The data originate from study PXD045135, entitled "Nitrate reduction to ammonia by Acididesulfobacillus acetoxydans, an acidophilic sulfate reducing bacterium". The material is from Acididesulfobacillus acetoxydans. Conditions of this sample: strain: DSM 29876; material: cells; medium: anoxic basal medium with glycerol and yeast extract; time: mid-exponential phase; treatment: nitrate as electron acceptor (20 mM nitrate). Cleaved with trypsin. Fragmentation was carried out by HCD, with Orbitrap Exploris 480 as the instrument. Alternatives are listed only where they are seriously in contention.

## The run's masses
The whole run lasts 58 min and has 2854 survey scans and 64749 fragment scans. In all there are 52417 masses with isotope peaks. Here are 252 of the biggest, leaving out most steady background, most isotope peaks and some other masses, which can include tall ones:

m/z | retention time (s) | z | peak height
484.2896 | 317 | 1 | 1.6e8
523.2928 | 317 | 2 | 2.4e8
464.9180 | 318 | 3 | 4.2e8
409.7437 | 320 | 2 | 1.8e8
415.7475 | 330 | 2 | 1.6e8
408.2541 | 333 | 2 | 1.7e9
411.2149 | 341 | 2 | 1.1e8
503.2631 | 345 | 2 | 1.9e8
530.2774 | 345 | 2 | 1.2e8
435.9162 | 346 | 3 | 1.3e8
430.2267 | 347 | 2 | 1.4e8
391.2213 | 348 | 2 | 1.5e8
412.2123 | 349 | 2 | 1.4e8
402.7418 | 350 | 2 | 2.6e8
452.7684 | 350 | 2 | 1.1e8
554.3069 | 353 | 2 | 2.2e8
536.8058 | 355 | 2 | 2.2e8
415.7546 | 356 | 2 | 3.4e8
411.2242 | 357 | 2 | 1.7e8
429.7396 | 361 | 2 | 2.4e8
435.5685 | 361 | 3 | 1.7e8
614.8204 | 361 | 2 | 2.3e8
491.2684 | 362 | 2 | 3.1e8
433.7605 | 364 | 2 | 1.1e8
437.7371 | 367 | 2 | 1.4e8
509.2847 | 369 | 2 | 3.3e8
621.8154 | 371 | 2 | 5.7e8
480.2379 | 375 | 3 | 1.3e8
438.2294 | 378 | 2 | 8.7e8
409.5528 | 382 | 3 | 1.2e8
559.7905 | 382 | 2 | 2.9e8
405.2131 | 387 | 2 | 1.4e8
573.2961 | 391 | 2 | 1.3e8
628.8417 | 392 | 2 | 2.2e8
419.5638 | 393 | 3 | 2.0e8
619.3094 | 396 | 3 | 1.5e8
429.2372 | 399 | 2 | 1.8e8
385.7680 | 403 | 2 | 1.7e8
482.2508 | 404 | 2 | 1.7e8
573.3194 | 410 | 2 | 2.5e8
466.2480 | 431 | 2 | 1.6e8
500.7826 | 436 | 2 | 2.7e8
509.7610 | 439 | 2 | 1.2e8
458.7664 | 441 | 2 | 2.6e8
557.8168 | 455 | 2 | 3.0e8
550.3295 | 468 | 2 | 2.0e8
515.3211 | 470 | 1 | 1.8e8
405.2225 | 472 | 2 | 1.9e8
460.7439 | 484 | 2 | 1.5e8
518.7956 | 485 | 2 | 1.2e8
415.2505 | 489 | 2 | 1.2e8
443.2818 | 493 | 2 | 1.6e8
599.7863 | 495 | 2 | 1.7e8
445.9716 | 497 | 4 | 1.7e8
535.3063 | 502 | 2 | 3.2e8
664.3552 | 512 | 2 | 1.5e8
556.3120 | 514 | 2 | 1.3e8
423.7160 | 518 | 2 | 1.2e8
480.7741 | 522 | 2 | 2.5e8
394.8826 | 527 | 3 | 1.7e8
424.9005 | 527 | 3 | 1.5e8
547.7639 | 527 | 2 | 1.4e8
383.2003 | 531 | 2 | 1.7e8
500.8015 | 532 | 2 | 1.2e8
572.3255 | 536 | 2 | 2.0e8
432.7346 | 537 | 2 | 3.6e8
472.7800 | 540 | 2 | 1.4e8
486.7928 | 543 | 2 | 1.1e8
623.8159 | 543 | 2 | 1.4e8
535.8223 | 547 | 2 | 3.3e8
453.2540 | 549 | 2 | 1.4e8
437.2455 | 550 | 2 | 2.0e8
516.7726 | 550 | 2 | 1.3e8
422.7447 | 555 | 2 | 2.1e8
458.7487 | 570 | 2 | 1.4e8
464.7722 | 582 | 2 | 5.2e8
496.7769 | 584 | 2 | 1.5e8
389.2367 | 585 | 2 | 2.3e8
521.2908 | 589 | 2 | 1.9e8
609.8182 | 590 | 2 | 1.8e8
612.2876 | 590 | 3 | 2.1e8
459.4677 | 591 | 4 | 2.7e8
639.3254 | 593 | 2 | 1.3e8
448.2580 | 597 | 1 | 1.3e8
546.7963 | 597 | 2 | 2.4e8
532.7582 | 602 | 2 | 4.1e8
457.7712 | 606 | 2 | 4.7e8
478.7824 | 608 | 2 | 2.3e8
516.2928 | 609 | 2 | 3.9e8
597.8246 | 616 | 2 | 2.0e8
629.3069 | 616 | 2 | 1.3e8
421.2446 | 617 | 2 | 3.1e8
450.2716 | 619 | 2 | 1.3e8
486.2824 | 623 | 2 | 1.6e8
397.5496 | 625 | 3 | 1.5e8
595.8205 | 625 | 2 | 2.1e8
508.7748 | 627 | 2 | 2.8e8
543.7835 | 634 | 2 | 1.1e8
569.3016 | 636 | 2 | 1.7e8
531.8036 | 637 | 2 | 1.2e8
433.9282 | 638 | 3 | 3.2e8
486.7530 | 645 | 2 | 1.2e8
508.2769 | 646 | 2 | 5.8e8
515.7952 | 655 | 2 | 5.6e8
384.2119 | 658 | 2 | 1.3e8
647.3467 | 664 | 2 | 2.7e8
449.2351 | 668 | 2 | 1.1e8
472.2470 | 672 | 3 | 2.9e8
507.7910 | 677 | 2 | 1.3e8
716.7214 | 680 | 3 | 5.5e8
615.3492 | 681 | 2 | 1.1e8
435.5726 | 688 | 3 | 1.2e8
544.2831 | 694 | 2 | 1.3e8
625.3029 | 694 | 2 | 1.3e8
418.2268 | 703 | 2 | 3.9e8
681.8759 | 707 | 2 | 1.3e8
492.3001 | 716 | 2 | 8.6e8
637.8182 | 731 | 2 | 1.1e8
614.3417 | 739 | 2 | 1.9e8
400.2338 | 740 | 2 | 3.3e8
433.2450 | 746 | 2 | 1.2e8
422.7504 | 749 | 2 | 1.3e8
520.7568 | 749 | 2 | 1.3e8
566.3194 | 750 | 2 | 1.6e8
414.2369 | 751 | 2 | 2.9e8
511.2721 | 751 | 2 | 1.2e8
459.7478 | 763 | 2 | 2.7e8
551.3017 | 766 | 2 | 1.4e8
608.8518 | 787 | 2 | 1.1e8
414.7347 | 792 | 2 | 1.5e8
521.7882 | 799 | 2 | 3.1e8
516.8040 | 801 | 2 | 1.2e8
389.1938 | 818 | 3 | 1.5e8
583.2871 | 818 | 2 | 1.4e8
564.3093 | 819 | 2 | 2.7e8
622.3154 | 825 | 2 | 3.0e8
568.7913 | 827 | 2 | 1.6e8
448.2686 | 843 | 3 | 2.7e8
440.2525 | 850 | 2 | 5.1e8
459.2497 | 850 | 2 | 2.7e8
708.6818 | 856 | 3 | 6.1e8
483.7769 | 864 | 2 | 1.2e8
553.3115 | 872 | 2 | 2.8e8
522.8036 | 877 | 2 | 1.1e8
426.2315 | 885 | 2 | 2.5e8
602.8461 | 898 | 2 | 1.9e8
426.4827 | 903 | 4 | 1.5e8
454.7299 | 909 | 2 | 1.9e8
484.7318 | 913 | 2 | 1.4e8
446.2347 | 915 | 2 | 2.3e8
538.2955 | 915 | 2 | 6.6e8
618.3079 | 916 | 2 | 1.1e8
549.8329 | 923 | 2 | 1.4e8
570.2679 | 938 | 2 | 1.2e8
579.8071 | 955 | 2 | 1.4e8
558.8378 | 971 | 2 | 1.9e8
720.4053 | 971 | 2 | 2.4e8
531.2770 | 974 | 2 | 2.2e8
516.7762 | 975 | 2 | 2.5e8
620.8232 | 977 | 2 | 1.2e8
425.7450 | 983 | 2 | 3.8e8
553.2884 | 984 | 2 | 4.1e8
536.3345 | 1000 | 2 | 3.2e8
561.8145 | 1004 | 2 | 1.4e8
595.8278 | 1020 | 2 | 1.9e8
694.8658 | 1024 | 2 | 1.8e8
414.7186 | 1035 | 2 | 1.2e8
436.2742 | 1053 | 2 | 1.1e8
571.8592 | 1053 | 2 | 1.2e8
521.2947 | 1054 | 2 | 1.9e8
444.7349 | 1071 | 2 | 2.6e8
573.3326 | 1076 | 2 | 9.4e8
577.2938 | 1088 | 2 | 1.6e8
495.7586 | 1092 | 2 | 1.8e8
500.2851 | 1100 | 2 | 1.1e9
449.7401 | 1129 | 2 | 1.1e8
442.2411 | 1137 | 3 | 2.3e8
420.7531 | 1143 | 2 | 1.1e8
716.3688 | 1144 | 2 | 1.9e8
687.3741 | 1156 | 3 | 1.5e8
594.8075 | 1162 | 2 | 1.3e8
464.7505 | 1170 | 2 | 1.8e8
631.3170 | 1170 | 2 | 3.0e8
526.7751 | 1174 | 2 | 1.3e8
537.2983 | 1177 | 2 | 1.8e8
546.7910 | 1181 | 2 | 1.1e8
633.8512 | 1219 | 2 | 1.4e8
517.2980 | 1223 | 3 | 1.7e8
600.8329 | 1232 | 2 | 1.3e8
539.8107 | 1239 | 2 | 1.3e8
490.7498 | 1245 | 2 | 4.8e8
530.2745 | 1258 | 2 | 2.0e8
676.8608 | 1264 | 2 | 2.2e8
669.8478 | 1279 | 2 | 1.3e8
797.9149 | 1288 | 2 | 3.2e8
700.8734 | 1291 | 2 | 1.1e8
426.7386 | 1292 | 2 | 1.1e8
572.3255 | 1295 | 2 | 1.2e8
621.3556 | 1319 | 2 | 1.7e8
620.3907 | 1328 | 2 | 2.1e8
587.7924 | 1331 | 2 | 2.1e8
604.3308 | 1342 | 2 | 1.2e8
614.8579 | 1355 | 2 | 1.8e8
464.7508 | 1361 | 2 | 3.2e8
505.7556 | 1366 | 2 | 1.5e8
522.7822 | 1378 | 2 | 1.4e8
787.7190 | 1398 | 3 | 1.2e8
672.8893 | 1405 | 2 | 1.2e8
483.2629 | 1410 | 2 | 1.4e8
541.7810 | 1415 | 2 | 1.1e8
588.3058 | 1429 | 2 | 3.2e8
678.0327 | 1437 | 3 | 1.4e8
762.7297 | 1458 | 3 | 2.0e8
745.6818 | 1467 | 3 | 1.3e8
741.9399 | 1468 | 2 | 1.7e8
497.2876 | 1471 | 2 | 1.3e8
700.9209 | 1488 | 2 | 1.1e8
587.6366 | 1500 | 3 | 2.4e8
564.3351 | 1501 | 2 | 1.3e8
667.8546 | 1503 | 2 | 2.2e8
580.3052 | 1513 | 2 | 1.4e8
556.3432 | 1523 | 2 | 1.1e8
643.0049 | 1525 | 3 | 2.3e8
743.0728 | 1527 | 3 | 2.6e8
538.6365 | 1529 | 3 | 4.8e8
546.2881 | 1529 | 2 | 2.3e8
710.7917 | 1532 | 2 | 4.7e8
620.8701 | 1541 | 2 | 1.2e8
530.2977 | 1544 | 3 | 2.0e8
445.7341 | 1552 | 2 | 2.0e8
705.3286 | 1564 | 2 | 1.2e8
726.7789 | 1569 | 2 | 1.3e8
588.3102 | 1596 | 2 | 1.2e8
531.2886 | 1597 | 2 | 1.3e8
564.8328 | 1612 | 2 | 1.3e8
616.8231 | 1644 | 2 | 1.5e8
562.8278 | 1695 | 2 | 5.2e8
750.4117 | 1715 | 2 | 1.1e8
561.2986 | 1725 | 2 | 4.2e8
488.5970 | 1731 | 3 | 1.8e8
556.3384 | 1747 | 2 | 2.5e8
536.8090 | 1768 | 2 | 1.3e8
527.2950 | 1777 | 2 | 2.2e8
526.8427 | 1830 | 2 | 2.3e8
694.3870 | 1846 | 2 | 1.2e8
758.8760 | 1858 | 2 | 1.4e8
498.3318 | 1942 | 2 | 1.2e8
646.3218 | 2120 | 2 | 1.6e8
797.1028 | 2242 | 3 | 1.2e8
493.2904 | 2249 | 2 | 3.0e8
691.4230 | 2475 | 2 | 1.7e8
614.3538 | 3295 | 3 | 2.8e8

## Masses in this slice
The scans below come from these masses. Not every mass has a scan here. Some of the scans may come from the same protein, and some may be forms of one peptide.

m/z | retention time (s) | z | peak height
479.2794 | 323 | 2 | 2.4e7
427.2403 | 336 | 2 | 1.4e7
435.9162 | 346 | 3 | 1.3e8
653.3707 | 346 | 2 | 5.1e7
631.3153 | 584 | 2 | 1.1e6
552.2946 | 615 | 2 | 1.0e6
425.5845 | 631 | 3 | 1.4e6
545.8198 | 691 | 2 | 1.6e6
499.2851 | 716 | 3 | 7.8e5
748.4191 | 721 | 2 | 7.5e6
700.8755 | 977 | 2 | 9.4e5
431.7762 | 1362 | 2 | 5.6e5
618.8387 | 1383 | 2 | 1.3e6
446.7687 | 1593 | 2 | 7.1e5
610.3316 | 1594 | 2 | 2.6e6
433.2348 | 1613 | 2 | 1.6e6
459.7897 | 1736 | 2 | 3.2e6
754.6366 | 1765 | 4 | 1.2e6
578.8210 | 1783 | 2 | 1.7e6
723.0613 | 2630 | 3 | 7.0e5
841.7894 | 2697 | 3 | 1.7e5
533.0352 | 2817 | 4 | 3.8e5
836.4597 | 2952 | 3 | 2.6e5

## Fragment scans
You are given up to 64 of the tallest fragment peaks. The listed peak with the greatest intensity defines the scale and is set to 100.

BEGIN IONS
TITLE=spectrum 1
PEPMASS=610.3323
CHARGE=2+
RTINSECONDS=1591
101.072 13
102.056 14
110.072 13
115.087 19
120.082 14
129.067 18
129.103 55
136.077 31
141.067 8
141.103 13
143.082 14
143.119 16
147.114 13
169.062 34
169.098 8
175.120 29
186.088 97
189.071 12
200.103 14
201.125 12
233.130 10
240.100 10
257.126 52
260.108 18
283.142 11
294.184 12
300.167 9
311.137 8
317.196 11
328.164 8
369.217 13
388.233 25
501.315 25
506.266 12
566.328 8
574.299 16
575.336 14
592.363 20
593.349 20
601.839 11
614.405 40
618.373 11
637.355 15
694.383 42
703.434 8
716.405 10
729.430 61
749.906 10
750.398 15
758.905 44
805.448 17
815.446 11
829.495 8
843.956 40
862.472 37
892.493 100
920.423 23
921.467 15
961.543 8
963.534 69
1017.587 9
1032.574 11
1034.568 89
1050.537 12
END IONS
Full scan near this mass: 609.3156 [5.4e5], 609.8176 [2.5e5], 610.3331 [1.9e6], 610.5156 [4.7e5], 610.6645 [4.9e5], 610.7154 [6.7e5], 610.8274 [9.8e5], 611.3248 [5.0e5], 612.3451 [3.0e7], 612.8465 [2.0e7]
Ranking:
1. GQAAYDLLAAAR [near certain]
Protein: DNA repair protein RecN (DEACI_2525, A0A8S0XY97)
Marked peaks: y1 at 175.120, y3 at 317.196, y4 at 388.233, y5 at 501.315, y6 at 614.405, y7 at 729.430, y8 at 892.493, y9 at 963.534, y10 at 1034.568, b2 at 186.088, b3 at 257.126, b4 at 328.164, y3-NH3 at 300.167, b2-NH3 at 169.062, b3-NH3 at 240.100, b4-NH3 at 311.137, int AA-CO at 115.087, int AA at 143.082, int QA at 200.103, Imm-Q at 101.072, Imm-Y at 136.077

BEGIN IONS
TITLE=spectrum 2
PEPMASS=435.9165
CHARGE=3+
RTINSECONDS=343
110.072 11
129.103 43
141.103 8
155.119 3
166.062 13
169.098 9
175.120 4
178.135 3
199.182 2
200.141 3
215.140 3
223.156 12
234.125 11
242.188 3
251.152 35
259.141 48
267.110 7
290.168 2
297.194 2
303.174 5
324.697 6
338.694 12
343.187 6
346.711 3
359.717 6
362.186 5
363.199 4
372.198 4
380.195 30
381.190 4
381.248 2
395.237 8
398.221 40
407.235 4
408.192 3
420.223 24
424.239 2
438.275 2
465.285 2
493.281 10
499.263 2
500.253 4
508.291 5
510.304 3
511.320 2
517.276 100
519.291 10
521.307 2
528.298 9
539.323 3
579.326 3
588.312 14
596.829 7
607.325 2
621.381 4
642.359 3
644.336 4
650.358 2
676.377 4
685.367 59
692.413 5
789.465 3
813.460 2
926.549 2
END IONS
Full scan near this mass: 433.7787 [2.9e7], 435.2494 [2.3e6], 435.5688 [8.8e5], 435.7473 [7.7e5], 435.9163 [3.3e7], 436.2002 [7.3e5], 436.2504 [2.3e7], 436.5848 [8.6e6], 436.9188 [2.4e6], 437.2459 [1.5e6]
Ranking:
1. LHELKPAPGSTR [near certain]
Protein: Large ribosomal subunit protein uL15 (rplO, A0A8S0X3J8)
Marked peaks: y1 at 175.120, y3 at 363.199, y4 at 420.223, y5 at 517.276, y5++ at 259.141, y6 at 588.312, y7 at 685.367, y7++ at 343.187, y8 at 813.460, y8++ at 407.235, y9 at 926.549, y10++ at 528.298, y11++ at 596.829, y11+++ at 398.221, b2 at 251.152, b3 at 380.195, b4 at 493.281, b5 at 621.381, b6++ at 359.717, b7 at 789.465, b7++ at 395.237, y5-H2O at 499.263, y5-NH3 at 500.253, y10-H2O++ at 519.291, b3-H2O at 362.186, a2 at 223.156, a4 at 465.285, int PA-CO at 141.103, int PA at 169.098, int LK at 242.188, int HE at 267.110, int KPA at 297.194, int HELK at 508.291, Imm-H at 110.072

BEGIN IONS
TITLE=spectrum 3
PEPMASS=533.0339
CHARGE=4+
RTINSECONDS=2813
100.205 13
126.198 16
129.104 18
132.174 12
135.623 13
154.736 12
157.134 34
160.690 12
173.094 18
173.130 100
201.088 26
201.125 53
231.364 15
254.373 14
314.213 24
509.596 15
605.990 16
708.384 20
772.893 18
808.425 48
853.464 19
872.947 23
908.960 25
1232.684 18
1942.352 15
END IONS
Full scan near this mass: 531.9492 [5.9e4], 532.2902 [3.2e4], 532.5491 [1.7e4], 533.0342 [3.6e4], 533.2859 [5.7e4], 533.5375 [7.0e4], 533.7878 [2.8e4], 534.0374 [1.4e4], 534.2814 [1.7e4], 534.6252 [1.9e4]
Ranking:
1. SLLAEAEEAYAKLTAHFHK [very likely]
Protein: Probable nitronate monooxygenase (DEACI_0862, A0A8S0W9N1)
Marked peaks: y7 at 853.464, y12++ at 708.384, y13++ at 772.893, y14++ at 808.425, y15++ at 872.947, y16+++ at 605.990, b2 at 201.125, b3 at 314.213, y1-H2O at 129.104, a2 at 173.130, int TA at 173.094, int AE at 201.088

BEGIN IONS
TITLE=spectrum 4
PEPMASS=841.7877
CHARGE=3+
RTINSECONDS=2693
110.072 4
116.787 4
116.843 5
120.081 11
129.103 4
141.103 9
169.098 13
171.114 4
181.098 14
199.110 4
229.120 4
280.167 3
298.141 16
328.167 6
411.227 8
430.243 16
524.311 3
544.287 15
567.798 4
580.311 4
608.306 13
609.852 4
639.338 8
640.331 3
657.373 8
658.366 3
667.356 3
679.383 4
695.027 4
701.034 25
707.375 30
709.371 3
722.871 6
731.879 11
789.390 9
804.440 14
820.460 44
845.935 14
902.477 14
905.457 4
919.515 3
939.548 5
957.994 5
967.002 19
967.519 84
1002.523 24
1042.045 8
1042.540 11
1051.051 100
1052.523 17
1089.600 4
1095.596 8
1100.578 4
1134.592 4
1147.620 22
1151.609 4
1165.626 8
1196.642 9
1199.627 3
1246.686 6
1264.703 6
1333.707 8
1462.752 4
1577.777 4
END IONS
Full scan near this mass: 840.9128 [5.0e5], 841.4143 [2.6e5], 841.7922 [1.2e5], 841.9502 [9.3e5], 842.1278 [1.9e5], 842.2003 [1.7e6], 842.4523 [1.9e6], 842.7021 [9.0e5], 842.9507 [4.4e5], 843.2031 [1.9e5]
Ranking:
1. LTSKPFGVNVM[Oxidation]LMSPFVEEIIR [toss-up]
2. ALPELPKTSQPNPQSLLERYNK [long shot]
Protein: Probable nitronate monooxygenase (DEACI_0862, A0A8S0W9N1), if the peptide is right
Marked peaks (first sequence): y9 at 1089.600, y11 at 1333.707, y11++ at 667.356, y11-H2O++ at 658.366, y12-H2O at 1462.752, y12-H2O++ at 731.879, y21-H2O++ at 1196.642, b6-NH3 at 657.373, b13-NH3++ at 709.371, Imm-F at 120.081
Further peaks fit a co-eluting peptide: DLLEHVIFPTVPAELLDEHTKYFINPTGR (4+, m/z 841.95): b2 at 229.120, y4 at 430.243, y5 at 544.287, b5 at 608.306, b6 at 707.375, y7 at 804.440, b7 at 820.460, b8 at 967.519, y9 at 1095.596, b10 at 1165.626, y13 at 1577.777

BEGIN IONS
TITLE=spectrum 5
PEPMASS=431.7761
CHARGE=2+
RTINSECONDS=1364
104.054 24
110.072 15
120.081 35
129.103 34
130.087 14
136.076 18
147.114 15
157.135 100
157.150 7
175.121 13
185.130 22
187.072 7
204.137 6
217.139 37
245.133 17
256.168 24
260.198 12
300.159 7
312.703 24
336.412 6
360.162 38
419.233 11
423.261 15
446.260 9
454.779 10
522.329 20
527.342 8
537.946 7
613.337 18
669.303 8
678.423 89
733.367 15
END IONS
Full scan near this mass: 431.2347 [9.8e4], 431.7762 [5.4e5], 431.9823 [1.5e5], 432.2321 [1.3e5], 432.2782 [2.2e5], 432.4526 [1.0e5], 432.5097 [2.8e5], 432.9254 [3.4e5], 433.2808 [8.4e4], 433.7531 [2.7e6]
Ranking:
1. ALGVVYLK [near certain]
Protein: Potassium-transporting ATPase ATP-binding subunit (kdpB, A0A8S0WQ34)
Marked peaks: y1 at 147.114, y2 at 260.198, y3 at 423.261, y4 at 522.329, y6 at 678.423, b2 at 185.130, y1-H2O at 129.103, y1-NH3 at 130.087, a2 at 157.135, int GVV at 256.168, int GVVY at 419.233, Imm-Y at 136.076

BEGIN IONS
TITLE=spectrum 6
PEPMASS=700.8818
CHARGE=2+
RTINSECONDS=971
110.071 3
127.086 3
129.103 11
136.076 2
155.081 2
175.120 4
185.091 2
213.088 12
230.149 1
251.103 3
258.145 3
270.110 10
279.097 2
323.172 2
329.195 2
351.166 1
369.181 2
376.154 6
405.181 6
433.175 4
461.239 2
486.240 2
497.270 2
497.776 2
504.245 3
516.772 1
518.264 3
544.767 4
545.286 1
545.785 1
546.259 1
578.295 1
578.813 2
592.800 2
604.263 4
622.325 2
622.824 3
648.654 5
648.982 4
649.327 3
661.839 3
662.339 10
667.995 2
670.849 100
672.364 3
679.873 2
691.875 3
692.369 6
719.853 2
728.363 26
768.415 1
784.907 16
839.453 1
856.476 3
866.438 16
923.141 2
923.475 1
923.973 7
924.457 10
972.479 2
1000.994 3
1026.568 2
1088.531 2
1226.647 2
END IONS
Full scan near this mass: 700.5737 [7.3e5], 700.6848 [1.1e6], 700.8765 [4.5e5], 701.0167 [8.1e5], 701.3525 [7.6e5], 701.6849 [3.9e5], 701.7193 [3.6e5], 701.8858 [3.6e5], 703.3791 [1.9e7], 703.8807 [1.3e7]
Ranking:
1. RLQELGLSEAER [very likely]
Protein: DNA repair protein RecN (DEACI_2525, A0A8S0XY97)
Marked peaks: y1 at 175.120, y4 at 504.245, b9 at 1026.568, b11 at 1226.647, precursor-H2O++ at 691.875, precursor-NH3++ at 692.369

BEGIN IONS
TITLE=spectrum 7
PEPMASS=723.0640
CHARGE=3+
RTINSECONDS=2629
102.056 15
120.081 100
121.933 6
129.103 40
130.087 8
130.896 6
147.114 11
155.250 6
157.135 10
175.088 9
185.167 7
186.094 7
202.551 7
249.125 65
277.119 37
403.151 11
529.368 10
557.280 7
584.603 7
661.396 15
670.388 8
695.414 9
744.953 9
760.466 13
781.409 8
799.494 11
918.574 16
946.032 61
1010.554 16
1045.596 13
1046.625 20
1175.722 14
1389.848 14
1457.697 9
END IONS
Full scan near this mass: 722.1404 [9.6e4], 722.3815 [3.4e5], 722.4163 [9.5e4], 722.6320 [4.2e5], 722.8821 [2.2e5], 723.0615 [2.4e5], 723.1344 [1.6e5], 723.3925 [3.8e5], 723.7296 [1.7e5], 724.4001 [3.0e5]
Ranking:
1. FESGEEVTIEKLFEVGLIK [very likely]
Protein: Large ribosomal subunit protein uL15 (rplO, A0A8S0X3J8)
Marked peaks: y1 at 147.114, y5 at 529.368, y8 at 918.574, y10 at 1175.722, y12 at 1389.848, y12++ at 695.414, y13++ at 744.953, y17++ at 946.032, y18++ at 1010.554, b2 at 277.119, y1-H2O at 129.103, y1-NH3 at 130.087, a2 at 249.125, int ESGE at 403.151, Imm-E at 102.056, Imm-F at 120.081

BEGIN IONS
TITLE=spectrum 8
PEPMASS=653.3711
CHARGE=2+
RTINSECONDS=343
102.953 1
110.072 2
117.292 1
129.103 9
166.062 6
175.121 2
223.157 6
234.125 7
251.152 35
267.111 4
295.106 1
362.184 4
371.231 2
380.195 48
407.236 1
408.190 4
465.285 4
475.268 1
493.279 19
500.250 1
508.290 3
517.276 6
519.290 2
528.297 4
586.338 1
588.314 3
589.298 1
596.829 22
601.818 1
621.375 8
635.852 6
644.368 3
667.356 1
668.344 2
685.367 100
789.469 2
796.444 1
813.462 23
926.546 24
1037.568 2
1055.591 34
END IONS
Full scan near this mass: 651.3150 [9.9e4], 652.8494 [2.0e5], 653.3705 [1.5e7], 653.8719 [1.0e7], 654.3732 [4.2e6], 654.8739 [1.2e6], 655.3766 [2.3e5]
The same neutral mass as scan 2, in a different charge state and at about the same time. The peaks in common include scan 2's y5, y6, y7, y8, y8++, y9, y10++ and y11++.
Ranking:
1. LHELKPAPGSTR [near certain]
Protein: Large ribosomal subunit protein uL15 (rplO, A0A8S0X3J8)
Marked peaks: y1 at 175.121, y5 at 517.276, y6 at 588.314, y7 at 685.367, y8 at 813.462, y8++ at 407.236, y9 at 926.546, y10 at 1055.591, y10++ at 528.297, y11++ at 596.829, b2 at 251.152, b3 at 380.195, b4 at 493.279, b5 at 621.375, b7 at 789.469, y5-NH3 at 500.250, y7-H2O at 667.356, y7-NH3 at 668.344, y10-H2O++ at 519.290, b3-H2O at 362.184, b4-H2O at 475.268, a2 at 223.157, a4 at 465.285, precursor-H2O++ at 644.368, int HE at 267.111, int ELK at 371.231, int HELK at 508.290, Imm-H at 110.072

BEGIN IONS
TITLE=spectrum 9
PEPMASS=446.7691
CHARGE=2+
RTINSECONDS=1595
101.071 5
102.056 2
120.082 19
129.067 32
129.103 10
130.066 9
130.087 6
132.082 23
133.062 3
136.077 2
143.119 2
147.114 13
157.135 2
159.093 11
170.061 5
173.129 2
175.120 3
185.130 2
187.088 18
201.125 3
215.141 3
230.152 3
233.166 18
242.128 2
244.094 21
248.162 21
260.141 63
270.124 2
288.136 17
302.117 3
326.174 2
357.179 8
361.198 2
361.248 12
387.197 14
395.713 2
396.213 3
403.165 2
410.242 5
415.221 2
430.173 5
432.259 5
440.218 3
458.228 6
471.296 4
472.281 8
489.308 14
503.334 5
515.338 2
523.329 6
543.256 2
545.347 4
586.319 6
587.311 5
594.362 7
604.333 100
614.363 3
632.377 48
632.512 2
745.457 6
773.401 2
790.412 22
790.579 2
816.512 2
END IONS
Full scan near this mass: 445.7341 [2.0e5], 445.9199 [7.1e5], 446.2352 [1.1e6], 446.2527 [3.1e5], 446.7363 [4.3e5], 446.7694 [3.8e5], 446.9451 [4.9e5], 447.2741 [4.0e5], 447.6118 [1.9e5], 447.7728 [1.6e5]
Ranking:
1. FISLSGLR [very likely]
Protein: Glycosyl transferase, family 1 (DEACI_2862, A0A8S0W8Y3)
Marked peaks: y1 at 175.120, y4 at 432.259, y5 at 545.347, y6 at 632.377, y7 at 745.457, y6-H2O at 614.363, a2 at 233.166, Imm-F at 120.082

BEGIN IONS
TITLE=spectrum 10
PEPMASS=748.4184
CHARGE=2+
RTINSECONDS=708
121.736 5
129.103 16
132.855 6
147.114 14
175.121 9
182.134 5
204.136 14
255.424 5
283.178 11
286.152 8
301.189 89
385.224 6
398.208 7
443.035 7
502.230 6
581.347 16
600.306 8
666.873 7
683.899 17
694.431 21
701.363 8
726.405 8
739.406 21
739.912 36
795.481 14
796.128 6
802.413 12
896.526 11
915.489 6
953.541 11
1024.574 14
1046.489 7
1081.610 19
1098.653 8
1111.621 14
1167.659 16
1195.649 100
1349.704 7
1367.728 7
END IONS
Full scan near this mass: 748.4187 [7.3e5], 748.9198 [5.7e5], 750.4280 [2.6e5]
Ranking:
1. ERVPVITTGAGNPGK [near certain]
Protein: Probable nitronate monooxygenase (DEACI_0862, A0A8S0W9N1)
Marked peaks: y1 at 147.114, y2 at 204.136, y3 at 301.189, y7 at 600.306, y8 at 701.363, y9 at 802.413, y10 at 915.489, y12 at 1111.621, y14++ at 683.899, b2 at 286.152, b3 at 385.224, b5 at 581.347, b6 at 694.431, b7 at 795.481, b8 at 896.526, b9 at 953.541, b10 at 1024.574, b11 at 1081.610, b12 at 1195.649, y1-H2O at 129.103, y3-H2O at 283.178, y4-NH3 at 398.208, a12 at 1167.659, precursor-H2O++ at 739.406, precursor-NH3++ at 739.912

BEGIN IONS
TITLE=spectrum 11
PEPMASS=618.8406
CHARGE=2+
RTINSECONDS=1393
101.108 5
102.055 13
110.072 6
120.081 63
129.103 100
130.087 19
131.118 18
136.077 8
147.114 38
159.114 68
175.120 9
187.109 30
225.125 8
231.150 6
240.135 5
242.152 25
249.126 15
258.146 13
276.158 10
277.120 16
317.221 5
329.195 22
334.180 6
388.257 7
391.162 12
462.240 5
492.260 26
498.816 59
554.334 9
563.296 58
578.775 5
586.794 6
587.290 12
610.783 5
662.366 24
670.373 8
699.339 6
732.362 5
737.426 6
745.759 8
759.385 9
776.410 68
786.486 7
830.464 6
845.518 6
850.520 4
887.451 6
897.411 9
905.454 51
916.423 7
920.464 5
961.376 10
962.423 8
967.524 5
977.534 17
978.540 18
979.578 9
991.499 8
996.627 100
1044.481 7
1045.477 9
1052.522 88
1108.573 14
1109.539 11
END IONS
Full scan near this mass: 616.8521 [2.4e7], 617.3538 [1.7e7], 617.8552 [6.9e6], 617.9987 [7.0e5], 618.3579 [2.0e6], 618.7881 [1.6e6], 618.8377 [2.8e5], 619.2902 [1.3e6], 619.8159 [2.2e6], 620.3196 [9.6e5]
Ranking:
1. KMFEDVVAAVK [very likely]
Protein: D-aminoacyl-tRNA deacylase (dtd, A0A8S0W3H9)
Marked peaks: y1 at 147.114, y3 at 317.221, y4 at 388.257, y8 at 830.464, y9 at 977.534, y10 at 1108.573, b8 at 920.464, b9 at 991.499, y1-H2O at 129.103, y1-NH3 at 130.087, a1 at 101.108, Imm-E at 102.055, Imm-F at 120.081, y9 M+1 at 978.540
Further peaks fit a co-eluting peptide: SVFENVAYGPR (2+, m/z 619.82): y1 at 175.120, b2 at 187.109, y3 at 329.195, b3 at 334.180, y4 at 492.260, y5 at 563.296, y6 at 662.366, y7 at 776.410, y8 at 905.454, y9 at 1052.522

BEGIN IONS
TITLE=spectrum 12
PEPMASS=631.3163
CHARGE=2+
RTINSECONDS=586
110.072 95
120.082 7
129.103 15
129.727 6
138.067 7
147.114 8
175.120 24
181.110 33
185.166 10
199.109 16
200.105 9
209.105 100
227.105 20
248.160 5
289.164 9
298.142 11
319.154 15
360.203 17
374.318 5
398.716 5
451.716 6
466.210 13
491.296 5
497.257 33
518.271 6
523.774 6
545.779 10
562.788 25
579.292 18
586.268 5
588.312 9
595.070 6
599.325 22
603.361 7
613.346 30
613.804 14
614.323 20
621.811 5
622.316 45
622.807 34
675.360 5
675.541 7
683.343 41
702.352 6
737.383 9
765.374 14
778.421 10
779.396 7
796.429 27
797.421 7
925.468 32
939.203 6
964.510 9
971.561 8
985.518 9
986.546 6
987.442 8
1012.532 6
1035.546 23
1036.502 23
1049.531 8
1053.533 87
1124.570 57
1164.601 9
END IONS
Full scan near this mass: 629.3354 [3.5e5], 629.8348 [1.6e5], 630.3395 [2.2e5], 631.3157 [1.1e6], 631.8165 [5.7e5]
Ranking:
1. HAQELWHAGGR [near certain]
Protein: DNA repair protein RecN (DEACI_2525, A0A8S0XY97)
Marked peaks: y1 at 175.120, y3 at 289.164, y4 at 360.203, y5 at 497.257, y6 at 683.343, y7 at 796.429, y7++ at 398.716, y8 at 925.468, y9 at 1053.533, y10 at 1124.570, y10++ at 562.788, b2 at 209.105, b4 at 466.210, b5 at 579.292, b6 at 765.374, b7++ at 451.716, y7-NH3 at 779.396, y9-NH3 at 1036.502, y9-H2O++ at 518.271, b3-H2O at 319.154, a2 at 181.110, a6 at 737.383, precursor-H2O++ at 622.316, precursor-NH3++ at 622.807, int AQ at 200.105, Imm-H at 110.072

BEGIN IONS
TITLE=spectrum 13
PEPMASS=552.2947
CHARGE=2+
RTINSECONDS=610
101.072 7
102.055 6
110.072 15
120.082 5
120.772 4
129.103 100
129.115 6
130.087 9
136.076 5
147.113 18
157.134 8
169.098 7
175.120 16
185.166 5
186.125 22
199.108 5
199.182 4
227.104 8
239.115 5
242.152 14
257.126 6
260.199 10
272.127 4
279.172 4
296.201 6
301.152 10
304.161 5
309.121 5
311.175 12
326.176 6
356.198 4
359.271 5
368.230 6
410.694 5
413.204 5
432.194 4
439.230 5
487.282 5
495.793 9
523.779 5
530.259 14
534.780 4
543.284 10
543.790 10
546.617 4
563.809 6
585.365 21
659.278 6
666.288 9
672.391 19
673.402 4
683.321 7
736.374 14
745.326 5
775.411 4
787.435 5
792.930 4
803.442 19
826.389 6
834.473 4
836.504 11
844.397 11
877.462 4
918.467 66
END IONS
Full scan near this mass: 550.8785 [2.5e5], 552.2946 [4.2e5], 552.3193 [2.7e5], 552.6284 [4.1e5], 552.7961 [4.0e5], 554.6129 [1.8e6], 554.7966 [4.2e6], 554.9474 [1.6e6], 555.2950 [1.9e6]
Ranking:
1. GKDMSPEVLK [near certain]
Protein: Potassium-transporting ATPase ATP-binding subunit (kdpB, A0A8S0WQ34)
Marked peaks: y1 at 147.113, y2 at 260.199, y3 at 359.271, y5 at 585.365, y6 at 672.391, y7 at 803.442, y8 at 918.467, y9++ at 523.779, b2 at 186.125, b3 at 301.152, b4 at 432.194, b7 at 745.326, b8 at 844.397, y1-H2O at 129.103, y1-NH3 at 130.087, b2-NH3 at 169.098, b8-H2O at 826.389, precursor-H2O++ at 543.284, precursor-NH3++ at 543.790, int SPEV at 413.204, Imm-E at 102.055

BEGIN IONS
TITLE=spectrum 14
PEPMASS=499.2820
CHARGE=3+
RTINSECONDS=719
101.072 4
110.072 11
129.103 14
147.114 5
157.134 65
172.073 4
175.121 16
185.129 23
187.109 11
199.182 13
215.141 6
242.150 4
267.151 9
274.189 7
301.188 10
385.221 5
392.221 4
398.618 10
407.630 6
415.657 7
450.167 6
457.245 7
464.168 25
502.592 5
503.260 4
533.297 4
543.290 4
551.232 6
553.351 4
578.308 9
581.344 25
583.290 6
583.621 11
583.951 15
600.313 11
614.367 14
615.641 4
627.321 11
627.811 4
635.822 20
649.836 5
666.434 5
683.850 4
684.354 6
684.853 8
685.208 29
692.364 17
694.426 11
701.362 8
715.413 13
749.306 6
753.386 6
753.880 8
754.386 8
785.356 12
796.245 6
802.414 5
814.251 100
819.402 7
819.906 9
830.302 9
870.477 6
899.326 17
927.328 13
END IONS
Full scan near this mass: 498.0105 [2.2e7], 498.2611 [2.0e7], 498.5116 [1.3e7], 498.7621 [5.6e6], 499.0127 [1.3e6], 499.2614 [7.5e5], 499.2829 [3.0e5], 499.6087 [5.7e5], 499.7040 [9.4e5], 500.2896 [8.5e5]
Same neutral mass as scan 10, in a different charge state and at about the same time. Shared peaks include that scan's b3, b5, b6, y1, y3, y7, y8 and y9.
Ranking:
1. ERVPVITTGAGNPGK [very likely]
Protein: Probable nitronate monooxygenase (DEACI_0862, A0A8S0W9N1)
Marked peaks: y1 at 147.114, y3 at 301.188, y6 at 543.290, y7 at 600.313, y8 at 701.362, y9 at 802.414, b3 at 385.221, b5 at 581.344, b6 at 694.426, y1-H2O at 129.103, y2-NH3 at 187.109, y7-NH3 at 583.290, a5 at 553.351, a6 at 666.434

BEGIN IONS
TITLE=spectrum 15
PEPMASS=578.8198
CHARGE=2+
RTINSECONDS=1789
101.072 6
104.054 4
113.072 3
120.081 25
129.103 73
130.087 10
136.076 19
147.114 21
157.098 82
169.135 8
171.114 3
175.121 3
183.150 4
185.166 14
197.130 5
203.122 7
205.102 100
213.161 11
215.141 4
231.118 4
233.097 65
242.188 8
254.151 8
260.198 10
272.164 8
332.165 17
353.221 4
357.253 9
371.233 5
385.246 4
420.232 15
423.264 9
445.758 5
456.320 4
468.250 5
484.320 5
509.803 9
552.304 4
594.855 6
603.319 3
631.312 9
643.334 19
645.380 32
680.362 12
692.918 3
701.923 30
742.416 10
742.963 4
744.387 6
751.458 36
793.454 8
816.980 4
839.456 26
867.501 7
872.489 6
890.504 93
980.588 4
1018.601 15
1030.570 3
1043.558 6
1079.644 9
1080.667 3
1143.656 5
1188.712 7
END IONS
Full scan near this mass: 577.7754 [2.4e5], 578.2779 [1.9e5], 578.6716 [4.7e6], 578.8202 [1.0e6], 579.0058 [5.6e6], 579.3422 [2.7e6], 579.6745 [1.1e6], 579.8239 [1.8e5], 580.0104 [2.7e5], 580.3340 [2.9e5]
Ranking:
1. IGFPVGWQPR [very likely]
Protein: Tfp pilus assembly protein, ATPase PilM (DEACI_1513, A0A8S0X5E6)
Marked peaks: y1 at 175.121, y5 at 643.334, y7 at 839.456, y7++ at 420.232, y9 at 1043.558, b2 at 171.114, Imm-Q at 101.072, Imm-F at 120.081
Further peaks fit a co-eluting peptide: TMVLTGLKPLGAEYLK (3+, m/z 578.67): y1 at 147.114, b2 at 233.097, y2 at 260.198, b3 at 332.165, y3 at 423.264, y4 at 552.304, b6 at 603.319, y6 at 680.362, y7 at 793.454, y8 at 890.504, y9 at 1018.601, y11 at 1188.712

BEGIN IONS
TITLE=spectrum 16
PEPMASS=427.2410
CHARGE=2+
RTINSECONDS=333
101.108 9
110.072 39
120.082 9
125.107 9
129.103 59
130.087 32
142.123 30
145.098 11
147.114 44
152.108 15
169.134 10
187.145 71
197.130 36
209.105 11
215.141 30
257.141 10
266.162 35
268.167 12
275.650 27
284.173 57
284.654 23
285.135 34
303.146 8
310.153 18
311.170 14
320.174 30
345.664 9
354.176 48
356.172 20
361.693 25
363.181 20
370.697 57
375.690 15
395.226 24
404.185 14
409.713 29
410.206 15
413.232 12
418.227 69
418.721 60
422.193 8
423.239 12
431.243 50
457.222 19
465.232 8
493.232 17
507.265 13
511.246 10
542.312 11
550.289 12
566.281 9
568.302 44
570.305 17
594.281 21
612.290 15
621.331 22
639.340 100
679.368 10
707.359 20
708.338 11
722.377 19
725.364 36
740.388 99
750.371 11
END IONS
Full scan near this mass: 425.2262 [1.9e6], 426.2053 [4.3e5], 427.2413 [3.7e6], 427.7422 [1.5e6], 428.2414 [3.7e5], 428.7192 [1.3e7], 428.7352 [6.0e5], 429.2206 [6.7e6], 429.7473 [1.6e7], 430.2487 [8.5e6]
Ranking:
1. LTAHFHK [near certain]
Protein: Probable nitronate monooxygenase (DEACI_0862, A0A8S0W9N1)
Marked peaks: y1 at 147.114, y2 at 284.173, y3 at 431.243, y4 at 568.302, y4++ at 284.654, y5 at 639.340, y5++ at 320.174, y6 at 740.388, y6++ at 370.697, b2 at 215.141, b4 at 423.239, b5 at 570.305, b6 at 707.359, y1-H2O at 129.103, y1-NH3 at 130.087, y2-H2O at 266.162, y3-H2O at 413.232, y4-H2O at 550.289, y6-H2O at 722.377, y6-H2O++ at 361.693, b2-H2O at 197.130, b3-H2O at 268.167, a2 at 187.145, a5 at 542.312, a6 at 679.368, int AH at 209.105, int HF-CO at 257.141, int HF at 285.135, int TAH at 310.153, int AHF at 356.172, int HFH at 422.193, int TAHF at 457.222, int AHFH at 493.232, Imm-K at 101.108, Imm-H at 110.072, Imm-F at 120.082

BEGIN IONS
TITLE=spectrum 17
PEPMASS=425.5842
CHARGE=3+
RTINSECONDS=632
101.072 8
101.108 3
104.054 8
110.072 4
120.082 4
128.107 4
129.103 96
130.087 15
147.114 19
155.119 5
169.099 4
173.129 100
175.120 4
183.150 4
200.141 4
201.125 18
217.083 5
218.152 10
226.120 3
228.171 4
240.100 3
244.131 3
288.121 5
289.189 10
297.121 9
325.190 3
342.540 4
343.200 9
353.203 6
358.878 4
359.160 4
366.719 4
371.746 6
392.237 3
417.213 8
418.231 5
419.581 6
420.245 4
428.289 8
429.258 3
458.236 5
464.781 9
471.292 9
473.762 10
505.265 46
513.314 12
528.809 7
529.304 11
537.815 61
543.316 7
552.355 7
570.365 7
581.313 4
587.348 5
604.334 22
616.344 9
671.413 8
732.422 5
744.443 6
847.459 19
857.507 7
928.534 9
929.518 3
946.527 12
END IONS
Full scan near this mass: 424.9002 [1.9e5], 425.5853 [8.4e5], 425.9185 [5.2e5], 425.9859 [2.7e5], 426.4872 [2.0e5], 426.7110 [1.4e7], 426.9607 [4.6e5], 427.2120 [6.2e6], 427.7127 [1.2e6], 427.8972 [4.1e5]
Ranking: no reliable match

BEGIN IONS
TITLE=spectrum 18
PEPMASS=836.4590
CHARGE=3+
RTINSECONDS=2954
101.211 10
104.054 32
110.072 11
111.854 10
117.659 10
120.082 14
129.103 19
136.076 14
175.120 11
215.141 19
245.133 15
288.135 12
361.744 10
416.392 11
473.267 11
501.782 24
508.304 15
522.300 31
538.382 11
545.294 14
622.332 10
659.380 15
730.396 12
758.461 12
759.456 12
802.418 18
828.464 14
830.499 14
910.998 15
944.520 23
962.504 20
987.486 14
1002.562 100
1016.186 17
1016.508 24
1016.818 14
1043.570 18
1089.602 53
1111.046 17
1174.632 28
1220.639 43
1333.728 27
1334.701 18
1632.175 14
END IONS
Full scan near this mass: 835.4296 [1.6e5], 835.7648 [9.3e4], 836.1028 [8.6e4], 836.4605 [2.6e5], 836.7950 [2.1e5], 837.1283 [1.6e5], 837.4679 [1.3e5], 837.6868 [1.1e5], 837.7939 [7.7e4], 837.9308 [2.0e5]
Ranking:
1. LTSKPFGVNVMLMSPFVEEIIR [very likely]
Protein: Probable nitronate monooxygenase (DEACI_0862, A0A8S0W9N1)
Marked peaks: y1 at 175.120, y5 at 659.380, y8 at 1002.562, y8++ at 501.782, y9 at 1089.602, y9++ at 545.294, y10 at 1220.639, y11 at 1333.728, b2 at 215.141, b9 at 944.520, b10 at 1043.570, b10++ at 522.300, b11 at 1174.632, int ML at 245.133, Imm-M at 104.054, Imm-F at 120.082

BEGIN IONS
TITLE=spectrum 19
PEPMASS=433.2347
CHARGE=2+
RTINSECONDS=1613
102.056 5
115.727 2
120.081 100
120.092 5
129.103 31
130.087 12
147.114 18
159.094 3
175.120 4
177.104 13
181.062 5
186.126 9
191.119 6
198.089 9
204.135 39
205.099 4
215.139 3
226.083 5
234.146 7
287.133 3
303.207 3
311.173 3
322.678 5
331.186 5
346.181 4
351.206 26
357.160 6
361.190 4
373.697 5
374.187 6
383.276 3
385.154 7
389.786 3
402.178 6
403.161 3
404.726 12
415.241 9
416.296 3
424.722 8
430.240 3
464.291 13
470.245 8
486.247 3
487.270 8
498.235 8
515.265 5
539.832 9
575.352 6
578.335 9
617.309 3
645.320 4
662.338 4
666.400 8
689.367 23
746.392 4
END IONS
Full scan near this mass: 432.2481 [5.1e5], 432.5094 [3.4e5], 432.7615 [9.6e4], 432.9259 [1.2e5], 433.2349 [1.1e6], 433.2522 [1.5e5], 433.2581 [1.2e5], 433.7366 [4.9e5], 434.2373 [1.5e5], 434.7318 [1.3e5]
Ranking:
1. GFT[Dehydrated]NIFGK [very likely]
Protein: Large ribosomal subunit protein uL15 (rplO, A0A8S0X3J8)
Marked peaks: y1 at 147.114, y2 at 204.135, y3 at 351.206, y4 at 464.291, y5 at 578.335, y6++ at 331.186, y7++ at 404.726, b2 at 205.099, b4 at 402.178, b5 at 515.265, b6 at 662.338, y1-H2O at 129.103, y1-NH3 at 130.087, y2-H2O at 186.126, y6-NH3++ at 322.678, b4-NH3 at 385.154, b5-NH3 at 498.235, a2 at 177.104, a4 at 374.187, a5 at 487.270, precursor-NH3++ at 424.722, int T[Dehydrated]N at 198.089, int T[Dehydrated]NI at 311.173, Imm-F at 120.081

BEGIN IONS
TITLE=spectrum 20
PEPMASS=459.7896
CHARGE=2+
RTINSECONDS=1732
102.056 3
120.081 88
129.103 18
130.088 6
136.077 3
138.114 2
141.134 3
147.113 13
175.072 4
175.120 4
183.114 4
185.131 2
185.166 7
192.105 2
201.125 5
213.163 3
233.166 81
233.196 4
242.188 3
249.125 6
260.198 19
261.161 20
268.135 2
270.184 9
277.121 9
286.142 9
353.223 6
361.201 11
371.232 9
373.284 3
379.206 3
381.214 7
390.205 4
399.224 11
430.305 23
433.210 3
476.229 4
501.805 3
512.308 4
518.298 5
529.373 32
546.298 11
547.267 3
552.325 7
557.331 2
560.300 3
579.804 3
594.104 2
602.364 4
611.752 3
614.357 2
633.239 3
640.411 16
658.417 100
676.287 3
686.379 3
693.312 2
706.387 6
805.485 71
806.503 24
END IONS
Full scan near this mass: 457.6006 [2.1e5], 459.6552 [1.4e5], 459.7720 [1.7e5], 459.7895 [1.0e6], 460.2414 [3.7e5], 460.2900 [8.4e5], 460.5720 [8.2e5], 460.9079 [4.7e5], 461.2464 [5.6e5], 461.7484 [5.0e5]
Ranking:
1. LFEVGLIK [near certain]
Protein: Large ribosomal subunit protein uL15 (rplO, A0A8S0X3J8)
Marked peaks: y1 at 147.113, y2 at 260.198, y3 at 373.284, y4 at 430.305, y5 at 529.373, y6 at 658.417, y7 at 805.485, b2 at 261.161, b3 at 390.205, b5 at 546.298, y1-H2O at 129.103, y1-NH3 at 130.088, y6-H2O at 640.411, a2 at 233.166, a5 at 518.298, int FE-CO at 249.125, int VGL at 270.184, int FE at 277.121, int EVG at 286.142, int EVGL at 399.224, int FEVG at 433.210, Imm-E at 102.056, Imm-F at 120.081
Further peaks fit a co-eluting peptide: KLSVEEFADWR (3+, m/z 460.57): y1 at 175.120, b2 at 242.188, y2 at 361.201, y3 at 476.229, y4 at 547.267, b5 at 557.331, b6 at 686.379

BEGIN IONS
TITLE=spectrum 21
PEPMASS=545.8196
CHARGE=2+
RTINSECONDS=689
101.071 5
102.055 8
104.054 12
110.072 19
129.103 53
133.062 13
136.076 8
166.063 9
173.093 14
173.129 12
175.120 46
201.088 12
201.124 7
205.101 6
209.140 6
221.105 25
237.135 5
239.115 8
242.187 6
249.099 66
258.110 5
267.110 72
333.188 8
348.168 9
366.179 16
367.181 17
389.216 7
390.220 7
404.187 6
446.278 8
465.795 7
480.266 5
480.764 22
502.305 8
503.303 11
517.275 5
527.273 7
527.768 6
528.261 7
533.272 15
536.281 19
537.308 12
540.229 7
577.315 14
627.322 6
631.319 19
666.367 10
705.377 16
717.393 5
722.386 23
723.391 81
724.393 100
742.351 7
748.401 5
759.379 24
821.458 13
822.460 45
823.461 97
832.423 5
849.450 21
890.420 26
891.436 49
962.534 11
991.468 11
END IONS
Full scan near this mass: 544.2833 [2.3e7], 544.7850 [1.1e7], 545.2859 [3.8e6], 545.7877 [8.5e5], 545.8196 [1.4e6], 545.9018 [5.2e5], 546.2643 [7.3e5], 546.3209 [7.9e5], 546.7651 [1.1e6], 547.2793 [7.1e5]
Ranking:
1. KLTSKPFGVN [very likely]
Protein: Probable nitronate monooxygenase (DEACI_0862, A0A8S0W9N1)
Marked peaks: y1 at 133.062, y5 at 533.272, y7 at 748.401, y8 at 849.450, y9 at 962.534, b2 at 242.187, y8-NH3 at 832.423, precursor-NH3++ at 537.308

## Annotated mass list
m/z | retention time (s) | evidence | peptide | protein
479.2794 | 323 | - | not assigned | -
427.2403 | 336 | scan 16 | LTAHFHK | Probable nitronate monooxygenase (A0A8S0W9N1)
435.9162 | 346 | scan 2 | LHELKPAPGSTR | rplO
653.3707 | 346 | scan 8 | LHELKPAPGSTR | rplO
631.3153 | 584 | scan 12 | HAQELWHAGGR | DNA repair protein RecN (A0A8S0XY97)
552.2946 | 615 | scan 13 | GKDMSPEVLK | kdpB
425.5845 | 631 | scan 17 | not assigned | -
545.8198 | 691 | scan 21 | KLTSKPFGVN | Probable nitronate monooxygenase (A0A8S0W9N1)
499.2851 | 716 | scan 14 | ERVPVITTGAGNPGK | Probable nitronate monooxygenase (A0A8S0W9N1)
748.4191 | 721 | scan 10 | ERVPVITTGAGNPGK | Probable nitronate monooxygenase (A0A8S0W9N1)
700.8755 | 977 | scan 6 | RLQELGLSEAER | DNA repair protein RecN (A0A8S0XY97)
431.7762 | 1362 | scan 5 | ALGVVYLK | kdpB
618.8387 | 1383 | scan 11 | KMFEDVVAAVK | dtd
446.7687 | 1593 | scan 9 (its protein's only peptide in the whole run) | FISLSGLR | Glycosyl transferase, family 1 (A0A8S0W8Y3) (rests on one peptide)
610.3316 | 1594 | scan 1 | GQAAYDLLAAAR | DNA repair protein RecN (A0A8S0XY97)
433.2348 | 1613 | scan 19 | GFT[Dehydrated]NIFGK | rplO
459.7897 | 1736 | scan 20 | LFEVGLIK | rplO
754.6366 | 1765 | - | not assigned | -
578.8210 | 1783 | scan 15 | IGFPVGWQPR | Tfp pilus assembly protein, ATPase PilM (A0A8S0X5E6)
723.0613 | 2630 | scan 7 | FESGEEVTIEKLFEVGLIK | rplO
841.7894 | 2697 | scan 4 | LTSKPFGVNVM[Oxidation]LMSPFVEEIIR (only a guess) | Probable nitronate monooxygenase (A0A8S0W9N1), if the peptide is right
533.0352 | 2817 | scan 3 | SLLAEAEEAYAKLTAHFHK | Probable nitronate monooxygenase (A0A8S0W9N1)
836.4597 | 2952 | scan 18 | LTSKPFGVNVMLMSPFVEEIIR | Probable nitronate monooxygenase (A0A8S0W9N1)

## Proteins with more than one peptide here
- Scans 1, 6 and 12: 3 peptides of DNA repair protein RecN (DEACI_2525, A0A8S0XY97). These scans cover residues 174-185, 243-254 and 546-556 of its 571 residues.
- Scans 2, 7, 8, 19 and 20: 4 peptides of Large ribosomal subunit protein uL15 (rplO, A0A8S0X3J8). These scans cover residues 3-14, 65-72 and 86-104 of its 147 residues.
- Scans 3, 10, 14, 16, 18 and 21: 5 peptides of Probable nitronate monooxygenase (DEACI_0862, A0A8S0W9N1). These scans cover residues 69-91, 96-110 and 305-323 of its 323 residues. Scan 4 may belong here too.
- Scans 5 and 13: 2 peptides of Potassium-transporting ATPase ATP-binding subunit (kdpB, A0A8S0WQ34). These scans cover residues 403-412 and 433-440 of its 676 residues.